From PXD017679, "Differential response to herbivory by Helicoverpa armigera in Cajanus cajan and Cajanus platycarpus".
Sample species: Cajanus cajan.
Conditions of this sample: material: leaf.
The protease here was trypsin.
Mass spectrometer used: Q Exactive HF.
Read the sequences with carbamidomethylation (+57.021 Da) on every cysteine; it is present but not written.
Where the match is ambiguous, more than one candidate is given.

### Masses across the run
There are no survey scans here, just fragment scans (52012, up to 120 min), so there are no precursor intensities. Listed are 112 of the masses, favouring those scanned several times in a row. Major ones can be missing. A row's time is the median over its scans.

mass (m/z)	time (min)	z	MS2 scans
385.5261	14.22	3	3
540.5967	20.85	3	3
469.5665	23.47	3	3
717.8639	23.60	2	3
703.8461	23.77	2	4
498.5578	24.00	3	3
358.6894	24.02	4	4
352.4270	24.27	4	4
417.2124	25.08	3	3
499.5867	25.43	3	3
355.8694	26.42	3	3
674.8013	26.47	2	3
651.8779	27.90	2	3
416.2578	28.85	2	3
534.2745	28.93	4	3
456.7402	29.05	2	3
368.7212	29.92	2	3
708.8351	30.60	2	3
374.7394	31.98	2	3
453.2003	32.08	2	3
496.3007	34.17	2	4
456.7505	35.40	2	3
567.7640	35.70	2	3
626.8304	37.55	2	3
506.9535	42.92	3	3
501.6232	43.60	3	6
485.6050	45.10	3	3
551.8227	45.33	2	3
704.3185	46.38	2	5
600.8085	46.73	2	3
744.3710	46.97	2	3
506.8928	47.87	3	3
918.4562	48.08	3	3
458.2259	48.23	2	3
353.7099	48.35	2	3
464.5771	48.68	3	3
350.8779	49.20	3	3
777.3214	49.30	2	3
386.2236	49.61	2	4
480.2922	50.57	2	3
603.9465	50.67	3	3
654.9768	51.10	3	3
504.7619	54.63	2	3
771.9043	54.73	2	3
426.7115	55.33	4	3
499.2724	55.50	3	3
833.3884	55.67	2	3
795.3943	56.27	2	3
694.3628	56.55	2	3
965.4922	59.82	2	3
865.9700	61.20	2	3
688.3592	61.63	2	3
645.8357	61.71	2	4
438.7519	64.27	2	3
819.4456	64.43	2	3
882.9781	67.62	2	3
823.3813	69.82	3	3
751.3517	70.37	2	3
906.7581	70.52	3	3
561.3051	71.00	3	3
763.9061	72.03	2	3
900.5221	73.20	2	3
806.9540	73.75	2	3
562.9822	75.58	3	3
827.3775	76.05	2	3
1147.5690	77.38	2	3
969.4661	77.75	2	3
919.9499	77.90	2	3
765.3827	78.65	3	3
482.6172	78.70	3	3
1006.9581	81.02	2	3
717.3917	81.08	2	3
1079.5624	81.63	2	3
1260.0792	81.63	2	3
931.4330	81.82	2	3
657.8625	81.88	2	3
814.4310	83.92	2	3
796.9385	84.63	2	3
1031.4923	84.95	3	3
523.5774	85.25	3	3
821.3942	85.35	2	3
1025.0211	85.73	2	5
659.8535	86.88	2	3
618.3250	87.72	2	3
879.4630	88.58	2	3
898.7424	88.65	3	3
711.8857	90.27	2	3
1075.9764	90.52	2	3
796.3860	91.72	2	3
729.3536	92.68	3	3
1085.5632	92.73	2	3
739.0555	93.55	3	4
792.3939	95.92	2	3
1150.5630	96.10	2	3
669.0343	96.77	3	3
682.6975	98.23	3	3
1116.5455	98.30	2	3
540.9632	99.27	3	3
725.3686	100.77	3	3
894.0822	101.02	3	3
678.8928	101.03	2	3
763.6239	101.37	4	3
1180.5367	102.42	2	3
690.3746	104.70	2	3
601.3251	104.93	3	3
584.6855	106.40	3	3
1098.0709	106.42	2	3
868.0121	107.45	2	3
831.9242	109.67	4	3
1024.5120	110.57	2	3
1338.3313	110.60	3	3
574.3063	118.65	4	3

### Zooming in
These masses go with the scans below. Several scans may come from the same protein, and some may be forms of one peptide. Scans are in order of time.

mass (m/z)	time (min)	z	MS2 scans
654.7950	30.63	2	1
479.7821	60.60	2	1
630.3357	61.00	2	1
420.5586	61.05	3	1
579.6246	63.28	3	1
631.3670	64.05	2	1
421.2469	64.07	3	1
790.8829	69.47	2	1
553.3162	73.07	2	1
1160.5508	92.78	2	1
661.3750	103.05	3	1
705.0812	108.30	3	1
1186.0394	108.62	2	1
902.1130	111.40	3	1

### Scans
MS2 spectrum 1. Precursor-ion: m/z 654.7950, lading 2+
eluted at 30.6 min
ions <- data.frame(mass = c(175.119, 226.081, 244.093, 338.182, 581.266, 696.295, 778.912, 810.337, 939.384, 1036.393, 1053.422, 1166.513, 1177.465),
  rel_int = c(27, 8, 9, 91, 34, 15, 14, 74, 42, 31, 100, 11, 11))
What each peak is: 175.119 [y1], 226.081 [internal NE-H2O], 244.093 [internal NE], 338.182 [y2], 581.266 [y4], 696.295 [y5], 810.337 [y6], 939.384 [y7], 1036.393 [y8-NH3], 1053.422 [y8], 1166.513 [y9]
Rank 1: AAINENDQDYR
How sure: very strong
From: AP-1 complex subunit gamma (KK1_012465, A0A151TGJ8)

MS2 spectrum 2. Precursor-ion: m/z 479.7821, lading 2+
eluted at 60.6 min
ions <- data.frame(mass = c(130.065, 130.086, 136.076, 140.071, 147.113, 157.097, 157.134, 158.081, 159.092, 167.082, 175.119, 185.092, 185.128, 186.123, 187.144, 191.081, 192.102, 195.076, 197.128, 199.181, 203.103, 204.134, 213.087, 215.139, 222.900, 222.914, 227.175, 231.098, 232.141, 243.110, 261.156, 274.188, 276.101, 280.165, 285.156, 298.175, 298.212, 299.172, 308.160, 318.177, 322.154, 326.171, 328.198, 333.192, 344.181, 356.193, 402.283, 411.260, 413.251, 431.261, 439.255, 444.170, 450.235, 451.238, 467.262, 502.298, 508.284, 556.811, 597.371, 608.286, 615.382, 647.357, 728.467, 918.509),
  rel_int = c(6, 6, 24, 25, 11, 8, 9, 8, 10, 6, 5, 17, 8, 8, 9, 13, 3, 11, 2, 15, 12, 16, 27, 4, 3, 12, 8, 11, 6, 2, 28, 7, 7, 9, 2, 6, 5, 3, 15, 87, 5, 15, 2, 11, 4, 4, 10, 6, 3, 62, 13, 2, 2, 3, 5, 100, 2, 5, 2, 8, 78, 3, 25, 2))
What each peak is: 130.086 [y1-NH3], 147.113 [y1], 157.134 [internal LA-CO], 185.128 [internal LA], 186.123 [y2-H2O], 187.144 [internal TI-CO], 197.128 [internal TI-H2O], 199.181 [internal IL-CO], 203.103 [a2], 204.134 [y2], 213.087 [b2-H2O], 215.139 [internal TI], 227.175 [internal IL], 231.098 [b2], 261.156 [y3], 285.156 [internal LGGG], 298.212 [internal ILA], 299.172 [internal ALGG], 318.177 [y4], 326.171 [b3-H2O], 344.181 [b3], 431.261 [y5], 439.255 [b4-H2O], 502.298 [y6], 615.382 [y7], 728.467 [y8]
Rank 1: ETILALGGGK
How sure: very strong
From: oligopeptidase A (KK1_012667, A0A151THA9)

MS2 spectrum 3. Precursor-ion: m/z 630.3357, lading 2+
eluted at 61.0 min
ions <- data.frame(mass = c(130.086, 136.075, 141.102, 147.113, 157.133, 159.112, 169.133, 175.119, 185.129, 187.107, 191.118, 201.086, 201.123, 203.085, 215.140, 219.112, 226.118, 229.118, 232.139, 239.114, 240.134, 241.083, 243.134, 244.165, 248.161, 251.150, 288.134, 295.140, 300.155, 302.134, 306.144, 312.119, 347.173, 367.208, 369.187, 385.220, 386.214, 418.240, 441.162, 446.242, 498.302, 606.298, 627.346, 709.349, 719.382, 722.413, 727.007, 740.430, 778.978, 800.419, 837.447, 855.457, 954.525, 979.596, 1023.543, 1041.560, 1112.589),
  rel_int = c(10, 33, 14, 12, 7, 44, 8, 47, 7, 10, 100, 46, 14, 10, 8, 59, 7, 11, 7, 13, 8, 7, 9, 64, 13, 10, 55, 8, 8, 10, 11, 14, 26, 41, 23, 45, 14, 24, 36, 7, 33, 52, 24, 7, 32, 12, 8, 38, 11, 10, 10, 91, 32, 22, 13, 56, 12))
What each peak is: 130.086 [y1-NH3], 147.113 [y1], 159.112 [internal SV-CO], 187.107 [internal SV], 191.118 [a2], 201.123 [internal DL-CO], 215.140 [internal LE-CO], 219.112 [b2], 229.118 [internal DL], 239.114 [internal HT], 243.134 [internal LE], 248.161 [y2], 251.150 [internal LH], 288.134 [b3-H2O], 302.134 [internal SVD], 306.144 [b3], 367.208 [y3-H2O], 385.220 [y3], 498.302 [y4], 627.346 [y5], 722.413 [y6-H2O], 740.430 [y6], 837.447 [y7-H2O], 855.457 [y7], 954.525 [y8], 1023.543 [y9-H2O], 1041.560 [y9], 1112.589 [y10]
Rank 1: FASVDLELHTK
How sure: very strong
From: oligopeptidase A (KK1_012667, A0A151THA9)

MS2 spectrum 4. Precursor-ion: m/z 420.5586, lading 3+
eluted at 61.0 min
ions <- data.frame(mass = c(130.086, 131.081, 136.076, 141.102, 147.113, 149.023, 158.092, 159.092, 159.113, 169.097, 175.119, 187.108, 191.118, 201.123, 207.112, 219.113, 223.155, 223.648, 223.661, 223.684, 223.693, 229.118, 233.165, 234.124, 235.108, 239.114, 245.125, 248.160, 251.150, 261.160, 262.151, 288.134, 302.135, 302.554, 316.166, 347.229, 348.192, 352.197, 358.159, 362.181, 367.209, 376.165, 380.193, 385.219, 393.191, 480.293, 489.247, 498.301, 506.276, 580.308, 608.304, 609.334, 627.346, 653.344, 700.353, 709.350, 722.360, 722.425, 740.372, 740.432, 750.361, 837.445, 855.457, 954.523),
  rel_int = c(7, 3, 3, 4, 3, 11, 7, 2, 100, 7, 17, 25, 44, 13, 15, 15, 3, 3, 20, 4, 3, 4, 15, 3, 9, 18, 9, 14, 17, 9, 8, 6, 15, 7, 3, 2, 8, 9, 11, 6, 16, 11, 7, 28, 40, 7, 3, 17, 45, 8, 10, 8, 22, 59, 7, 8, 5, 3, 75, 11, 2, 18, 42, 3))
Same neutral mass as scan 3, at another charge and at about the same time. Recurring here: scan 3's y1, y2, y3, y4, y5, y6, y7 and y8.
What each peak is: 130.086 [y1-NH3], 147.113 [y1], 191.118 [a2], 219.113 [b2], 248.160 [y2], 288.134 [b3-H2O], 302.135 [internal SVD], 352.197 [internal LHT], 358.159 [internal DLE], 362.181 [internal ELH-H2O], 367.209 [y3-H2O], 380.193 [internal ELH], 385.219 [y3], 480.293 [y4-H2O], 498.301 [y4], 609.334 [y5-H2O], 627.346 [y5], 722.425 [y6-H2O], 740.432 [y6], 837.445 [y7-H2O], 855.457 [y7], 954.523 [y8]
Rank 1: FASVDLELHTK
How sure: very strong
From: oligopeptidase A (KK1_012667, A0A151THA9)

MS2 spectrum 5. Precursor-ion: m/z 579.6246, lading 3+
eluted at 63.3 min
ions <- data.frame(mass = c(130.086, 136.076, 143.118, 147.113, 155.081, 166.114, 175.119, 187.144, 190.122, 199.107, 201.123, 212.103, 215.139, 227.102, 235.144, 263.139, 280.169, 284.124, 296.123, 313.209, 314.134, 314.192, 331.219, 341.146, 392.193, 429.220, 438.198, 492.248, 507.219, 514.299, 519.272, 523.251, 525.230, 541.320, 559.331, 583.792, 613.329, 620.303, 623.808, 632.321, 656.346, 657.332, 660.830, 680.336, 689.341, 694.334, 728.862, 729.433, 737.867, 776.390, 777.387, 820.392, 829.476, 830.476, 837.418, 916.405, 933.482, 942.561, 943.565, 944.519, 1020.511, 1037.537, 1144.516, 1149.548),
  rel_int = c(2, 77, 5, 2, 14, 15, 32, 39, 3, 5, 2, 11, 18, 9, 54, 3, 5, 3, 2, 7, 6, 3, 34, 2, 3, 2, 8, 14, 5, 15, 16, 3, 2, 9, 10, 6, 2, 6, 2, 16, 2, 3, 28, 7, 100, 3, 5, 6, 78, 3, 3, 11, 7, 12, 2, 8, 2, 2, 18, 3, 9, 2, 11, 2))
What each peak is: 136.076 [immonium Y], 155.081 [internal PG], 166.114 [y2^2], 175.119 [y1], 199.107 [internal PE-CO], 201.123 [internal SI], 212.103 [internal PGG], 227.102 [internal PE], 235.144 [a2], 263.139 [b2], 280.169 [y4^2], 284.124 [internal GPE], 296.123 [internal PES-H2O], 313.209 [y2-H2O], 314.134 [internal PES], 314.192 [y2-NH3], 331.219 [y2], 341.146 [internal GGPE], 429.220 [y3-NH3], 438.198 [internal PGGPE], 492.248 [y13^3], 519.272 [y8^2], 525.230 [internal PGGPES], 541.320 [y4-H2O], 559.331 [y4], 583.792 [y9^2], 623.808 [y10-NH3^2], 632.321 [y10^2], 656.346 [y5-H2O], 657.332 [y5-NH3], 660.830 [y11^2], 680.336 [y12-H2O^2], 689.341 [y12^2], 728.862 [y13-H2O^2], 737.867 [y13^2], 820.392 [y6-NH3], 837.418 [y6], 933.482 [y7-NH3], 1020.511 [y8-NH3], 1037.537 [y8], 1149.548 [y9-NH3]
Rank 1: YVPGGPESIYDIDRR
How sure: very strong
From: oligopeptidase A (KK1_012667, A0A151THA9)

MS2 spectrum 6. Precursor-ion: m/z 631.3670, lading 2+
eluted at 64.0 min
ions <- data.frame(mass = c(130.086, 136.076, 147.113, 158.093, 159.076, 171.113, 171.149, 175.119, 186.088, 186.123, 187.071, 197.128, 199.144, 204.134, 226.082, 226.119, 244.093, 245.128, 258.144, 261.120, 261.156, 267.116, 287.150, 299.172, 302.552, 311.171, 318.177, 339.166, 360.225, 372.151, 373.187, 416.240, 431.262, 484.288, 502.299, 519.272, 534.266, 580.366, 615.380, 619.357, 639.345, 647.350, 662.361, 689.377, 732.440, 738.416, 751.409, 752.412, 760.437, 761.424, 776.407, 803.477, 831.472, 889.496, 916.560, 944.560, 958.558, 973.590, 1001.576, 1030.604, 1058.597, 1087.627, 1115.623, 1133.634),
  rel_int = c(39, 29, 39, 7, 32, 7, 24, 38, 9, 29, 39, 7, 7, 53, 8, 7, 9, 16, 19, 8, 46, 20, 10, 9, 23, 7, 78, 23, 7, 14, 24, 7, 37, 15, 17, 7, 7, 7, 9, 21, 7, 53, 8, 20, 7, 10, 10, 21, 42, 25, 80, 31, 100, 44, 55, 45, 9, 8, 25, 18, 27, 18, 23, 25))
Compared with scan 2, the neutral mass is about 303.17 Da heavier. Recurring here: scan 2's y1, y2, y3, y4, y5, y6 and y7. Moved by the same mass: scan 2's b2 to 534.266 (b4 here), b3 to 647.350 (b5 here).
What each peak is: 130.086 [y1-NH3], 147.113 [y1], 171.113 [internal LG], 186.123 [y2-H2O], 204.134 [y2], 261.156 [y3], 287.150 [b2-NH3], 299.172 [internal ALGG], 318.177 [y4], 416.240 [b7^2], 431.262 [y5], 502.299 [y6], 534.266 [b4], 615.380 [y7], 619.357 [a5], 647.350 [b5], 732.440 [a6], 760.437 [b6], 803.477 [a7], 831.472 [b7], 916.560 [a8], 944.560 [b8], 958.558 [y10], 973.590 [a9], 1001.576 [b9], 1030.604 [a10], 1058.597 [b10], 1087.627 [a11], 1115.623 [b11]
Rank 1: FRETILALGGGK
How sure: very strong
From: oligopeptidase A (KK1_012667, A0A151THA9)

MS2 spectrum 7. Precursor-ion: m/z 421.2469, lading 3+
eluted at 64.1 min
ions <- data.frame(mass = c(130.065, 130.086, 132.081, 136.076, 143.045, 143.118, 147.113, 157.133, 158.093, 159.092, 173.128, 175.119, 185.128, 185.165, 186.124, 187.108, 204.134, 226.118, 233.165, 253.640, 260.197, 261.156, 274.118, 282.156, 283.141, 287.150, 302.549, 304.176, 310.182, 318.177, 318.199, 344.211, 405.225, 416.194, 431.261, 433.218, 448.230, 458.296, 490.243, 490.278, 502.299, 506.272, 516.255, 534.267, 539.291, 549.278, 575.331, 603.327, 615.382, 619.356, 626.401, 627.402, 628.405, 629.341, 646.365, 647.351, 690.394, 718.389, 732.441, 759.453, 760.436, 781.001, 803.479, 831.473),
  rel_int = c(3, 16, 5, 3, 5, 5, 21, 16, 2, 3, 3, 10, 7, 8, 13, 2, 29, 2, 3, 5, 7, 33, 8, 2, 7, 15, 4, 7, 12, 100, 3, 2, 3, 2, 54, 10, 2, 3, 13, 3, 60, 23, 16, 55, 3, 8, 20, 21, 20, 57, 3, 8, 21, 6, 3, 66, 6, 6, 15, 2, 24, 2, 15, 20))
The same neutral mass as scan 6, in a different charge state and at about the same time. The peaks in common include that scan's b7, y1, y2, y3, y4, y5, y6 and y7.
What each peak is: 130.086 [y1-NH3], 147.113 [y1], 157.133 [internal LA-CO], 185.128 [internal LA], 186.124 [y2-H2O], 187.108 [y2-NH3], 204.134 [y2], 261.156 [y3], 287.150 [b2-NH3], 304.176 [b2], 318.177 [y4], 405.225 [a3], 416.194 [b3-NH3], 431.261 [y5], 433.218 [b3], 502.299 [y6], 506.272 [a4], 516.255 [b4-H2O], 534.267 [b4], 615.382 [y7], 619.356 [a5], 629.341 [b5-H2O], 647.351 [b5], 732.441 [a6], 760.436 [b6], 803.479 [a7], 831.473 [b7]
Rank 1: FRETILALGGGK
How sure: very strong
From: oligopeptidase A (KK1_012667, A0A151THA9)

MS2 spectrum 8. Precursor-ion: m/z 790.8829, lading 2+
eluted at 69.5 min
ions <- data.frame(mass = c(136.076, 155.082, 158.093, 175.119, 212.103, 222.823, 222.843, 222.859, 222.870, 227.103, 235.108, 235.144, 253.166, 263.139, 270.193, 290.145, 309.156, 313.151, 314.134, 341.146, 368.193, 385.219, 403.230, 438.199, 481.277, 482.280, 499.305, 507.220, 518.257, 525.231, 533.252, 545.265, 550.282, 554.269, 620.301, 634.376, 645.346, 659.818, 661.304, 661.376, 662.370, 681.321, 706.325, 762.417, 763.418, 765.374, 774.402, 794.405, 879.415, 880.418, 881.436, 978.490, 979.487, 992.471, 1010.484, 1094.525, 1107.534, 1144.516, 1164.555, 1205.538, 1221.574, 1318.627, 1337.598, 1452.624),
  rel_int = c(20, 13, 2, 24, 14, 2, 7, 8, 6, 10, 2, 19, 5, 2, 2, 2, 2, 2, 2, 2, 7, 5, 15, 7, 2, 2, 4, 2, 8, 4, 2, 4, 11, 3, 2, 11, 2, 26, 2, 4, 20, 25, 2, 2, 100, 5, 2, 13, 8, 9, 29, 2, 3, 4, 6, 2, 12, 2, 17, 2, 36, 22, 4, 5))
Compared with scan 5, this peptide measures about 156.10 Da lighter. The peaks in common include that scan's b2 and y1. Moved by the same mass, divided by the ion's charge: scan 5's y4 to 403.230 (y3 here), y6 to 681.321 (y5 here), y8 to 881.436 (y7 here), y10^2 to 554.269 (y9^2 here), y13^2 to 659.818 (y12^2 here).
What each peak is: 136.076 [immonium Y], 155.082 [internal PG], 158.093 [y1-NH3], 175.119 [y1], 212.103 [internal PGG], 227.103 [internal PE], 235.144 [a2], 263.139 [b2], 290.145 [y2], 309.156 [internal PGGP], 314.134 [internal PES], 341.146 [internal GGPE], 385.219 [y3-H2O], 403.230 [y3], 438.199 [internal PGGPE], 518.257 [y4], 525.231 [internal PGGPES], 545.265 [y9-H2O^2], 554.269 [y9^2], 659.818 [y12^2], 681.321 [y5], 794.405 [y6], 881.436 [y7], 992.471 [y8-H2O], 1010.484 [y8], 1107.534 [y9], 1164.555 [y10], 1221.574 [y11], 1318.627 [y12]
Rank 1: YVPGGPESIYDIDR
How sure: very strong
From: oligopeptidase A (KK1_012667, A0A151THA9)

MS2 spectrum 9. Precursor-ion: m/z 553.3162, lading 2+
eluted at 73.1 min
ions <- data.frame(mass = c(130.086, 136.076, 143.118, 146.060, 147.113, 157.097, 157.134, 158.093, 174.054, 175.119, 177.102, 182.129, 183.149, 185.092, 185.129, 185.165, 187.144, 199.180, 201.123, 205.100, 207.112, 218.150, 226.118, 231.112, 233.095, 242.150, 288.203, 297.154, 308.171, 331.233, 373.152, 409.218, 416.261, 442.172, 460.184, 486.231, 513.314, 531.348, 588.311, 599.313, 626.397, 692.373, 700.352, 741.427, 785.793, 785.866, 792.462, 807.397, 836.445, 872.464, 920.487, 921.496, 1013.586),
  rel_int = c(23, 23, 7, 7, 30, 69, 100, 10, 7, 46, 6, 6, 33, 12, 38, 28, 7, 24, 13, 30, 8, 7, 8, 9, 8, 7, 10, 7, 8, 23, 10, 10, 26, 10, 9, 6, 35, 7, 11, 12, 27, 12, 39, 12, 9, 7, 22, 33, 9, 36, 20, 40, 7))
What each peak is: 130.086 [y1-NH3], 147.113 [y1], 157.134 [a2], 185.129 [b2], 201.123 [y2-NH3], 218.150 [y2], 331.233 [y3], 531.348 [y5], 792.462 [y7], 921.496 [y8]
Rank 1: AIEFNSIIAK
How sure: very strong
From: AP-1 complex subunit gamma (KK1_012465, A0A151TGJ8)

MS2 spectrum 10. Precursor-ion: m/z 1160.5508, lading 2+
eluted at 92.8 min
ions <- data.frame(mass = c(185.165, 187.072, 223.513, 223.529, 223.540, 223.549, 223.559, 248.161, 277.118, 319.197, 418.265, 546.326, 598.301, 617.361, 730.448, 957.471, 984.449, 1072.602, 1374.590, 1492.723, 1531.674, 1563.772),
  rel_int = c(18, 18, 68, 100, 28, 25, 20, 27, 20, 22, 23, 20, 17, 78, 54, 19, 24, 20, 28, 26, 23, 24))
What each peak is: 185.165 [a2], 187.072 [internal GE], 248.161 [y2], 319.197 [y3], 418.265 [y4], 546.326 [y5], 617.361 [y6], 730.448 [y7], 1072.602 [y10], 1492.723 [y14], 1563.772 [y15]
Rank 1: VLGEGDADASDSMNDILAQVATK
How sure: strong
From: AP-1 complex subunit gamma (KK1_012465, A0A151TGJ8)

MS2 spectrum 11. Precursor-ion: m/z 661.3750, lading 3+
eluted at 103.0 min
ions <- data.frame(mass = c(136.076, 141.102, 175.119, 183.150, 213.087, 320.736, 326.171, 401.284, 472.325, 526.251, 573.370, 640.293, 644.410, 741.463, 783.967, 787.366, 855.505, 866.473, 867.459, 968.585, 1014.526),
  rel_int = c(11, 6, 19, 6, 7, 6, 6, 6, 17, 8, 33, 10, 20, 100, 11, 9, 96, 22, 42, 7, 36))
What each peak is: 175.119 [y1], 213.087 [internal PD], 326.171 [internal PDL], 401.284 [y3], 472.325 [y4], 526.251 [internal PDLAE], 573.370 [y5], 640.293 [internal PDLAEN], 644.410 [y6], 741.463 [y7], 855.505 [y8], 867.459 [b8], 968.585 [y9], 1014.526 [b9]
Rank 1: KVPDLAENFINPATALLR
How sure: very strong
From: AP-1 complex subunit gamma (KK1_012465, A0A151TGJ8)

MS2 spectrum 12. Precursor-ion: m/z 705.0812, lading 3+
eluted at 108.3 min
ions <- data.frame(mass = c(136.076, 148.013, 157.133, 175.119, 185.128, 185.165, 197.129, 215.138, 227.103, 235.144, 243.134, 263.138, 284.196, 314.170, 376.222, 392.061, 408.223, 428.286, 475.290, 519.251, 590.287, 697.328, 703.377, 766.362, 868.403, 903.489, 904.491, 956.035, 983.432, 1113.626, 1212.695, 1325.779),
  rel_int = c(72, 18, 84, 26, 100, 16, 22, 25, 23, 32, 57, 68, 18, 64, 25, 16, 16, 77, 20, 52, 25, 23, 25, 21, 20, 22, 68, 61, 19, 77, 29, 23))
What each peak is: 136.076 [immonium Y], 157.133 [a2], 185.128 [b2], 215.138 [internal LE-CO], 235.144 [internal VY-CO], 243.134 [internal LE], 263.138 [internal VY], 314.170 [b3], 376.222 [internal LVY], 428.286 [y4], 475.290 [internal LVYV], 1113.626 [y10], 1212.695 [y11], 1325.779 [y12]
Rank 1: ALELVYVLVNETNVKPLAK
How sure: strong
From: AP-1 complex subunit gamma (KK1_012465, A0A151TGJ8)
Probably co-isolated: HLSDPFGNNLLTVIAGSAER/3 at m/z 704.37, with 175.119 [y1], 519.251 [y5], 590.287 [y6], 697.328 [b6], 703.377 [y7], 903.489 [y9]

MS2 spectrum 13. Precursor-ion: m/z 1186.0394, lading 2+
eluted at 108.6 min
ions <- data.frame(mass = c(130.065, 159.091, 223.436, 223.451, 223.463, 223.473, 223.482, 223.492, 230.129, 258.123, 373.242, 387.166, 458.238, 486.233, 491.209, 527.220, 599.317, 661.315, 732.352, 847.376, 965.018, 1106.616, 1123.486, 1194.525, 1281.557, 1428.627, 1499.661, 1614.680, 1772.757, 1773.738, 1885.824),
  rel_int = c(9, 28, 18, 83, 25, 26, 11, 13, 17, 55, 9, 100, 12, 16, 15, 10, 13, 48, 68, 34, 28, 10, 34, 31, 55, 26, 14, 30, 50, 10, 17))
What each peak is: 159.091 [immonium W], 230.129 [a2], 258.123 [b2], 387.166 [b3], 458.238 [a4], 486.233 [b4], 491.209 [y4], 599.317 [b5], 661.315 [y6], 732.352 [y7], 847.376 [y8], 1123.486 [y10], 1194.525 [y11], 1281.557 [y12], 1428.627 [y13], 1499.661 [y14], 1614.680 [y15], 1772.757 [y17]
Rank 1: WAEVLSADAFSAFEDAGLDNDK
How sure: very strong
From: oligopeptidase A (KK1_012667, A0A151THA9)

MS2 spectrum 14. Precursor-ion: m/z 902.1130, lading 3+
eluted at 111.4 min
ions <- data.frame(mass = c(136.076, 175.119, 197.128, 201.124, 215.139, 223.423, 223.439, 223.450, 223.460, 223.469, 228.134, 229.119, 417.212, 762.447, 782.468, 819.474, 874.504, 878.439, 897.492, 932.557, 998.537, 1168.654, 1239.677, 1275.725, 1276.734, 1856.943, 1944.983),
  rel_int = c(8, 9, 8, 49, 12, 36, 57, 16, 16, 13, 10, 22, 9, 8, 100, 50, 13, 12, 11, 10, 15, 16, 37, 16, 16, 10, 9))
What each peak is: 136.076 [immonium Y], 175.119 [y1], 197.128 [internal IT-H2O], 201.124 [a2], 215.139 [internal IT], 229.119 [b2], 782.468 [y6], 897.492 [y7], 998.537 [y8], 1168.654 [y10], 1239.677 [y11], 1856.943 [y16]
Rank 1: DLANSPYSPEYDIAGITDPFLHIR
How sure: strong
From: AP-1 complex subunit gamma (KK1_012465, A0A151TGJ8)

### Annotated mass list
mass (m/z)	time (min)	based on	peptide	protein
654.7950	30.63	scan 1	AAINENDQDYR	AP-1 complex subunit gamma (A0A151TGJ8)
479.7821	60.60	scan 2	ETILALGGGK	oligopeptidase A (A0A151THA9)
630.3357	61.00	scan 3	FASVDLELHTK	oligopeptidase A (A0A151THA9)
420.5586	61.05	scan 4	FASVDLELHTK	oligopeptidase A (A0A151THA9)
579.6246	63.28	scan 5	YVPGGPESIYDIDRR	oligopeptidase A (A0A151THA9)
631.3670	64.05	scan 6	FRETILALGGGK	oligopeptidase A (A0A151THA9)
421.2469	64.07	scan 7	FRETILALGGGK	oligopeptidase A (A0A151THA9)
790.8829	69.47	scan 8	YVPGGPESIYDIDR	oligopeptidase A (A0A151THA9)
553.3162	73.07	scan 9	AIEFNSIIAK	AP-1 complex subunit gamma (A0A151TGJ8)
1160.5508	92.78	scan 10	VLGEGDADASDSMNDILAQVATK	AP-1 complex subunit gamma (A0A151TGJ8)
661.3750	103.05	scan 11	KVPDLAENFINPATALLR	AP-1 complex subunit gamma (A0A151TGJ8)
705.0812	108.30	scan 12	ALELVYVLVNETNVKPLAK	AP-1 complex subunit gamma (A0A151TGJ8)
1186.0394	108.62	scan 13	WAEVLSADAFSAFEDAGLDNDK	oligopeptidase A (A0A151THA9)
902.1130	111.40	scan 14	DLANSPYSPEYDIAGITDPFLHIR	AP-1 complex subunit gamma (A0A151TGJ8)

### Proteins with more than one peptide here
- Scans 1, 9, 10, 11, 12 and 14: 6 peptides of AP-1 complex subunit gamma (KK1_012465, A0A151TGJ8). These scans cover residues 39-49, 170-187, 229-252, 259-281, 369-387 and 567-576 of its 871 residues.
- Scans 2, 3, 4, 5, 6, 7, 8 and 13: 6 peptides of oligopeptidase A (KK1_012667, A0A151THA9). These scans cover residues 710-735, 788-809 and 818-829 of its 861 residues.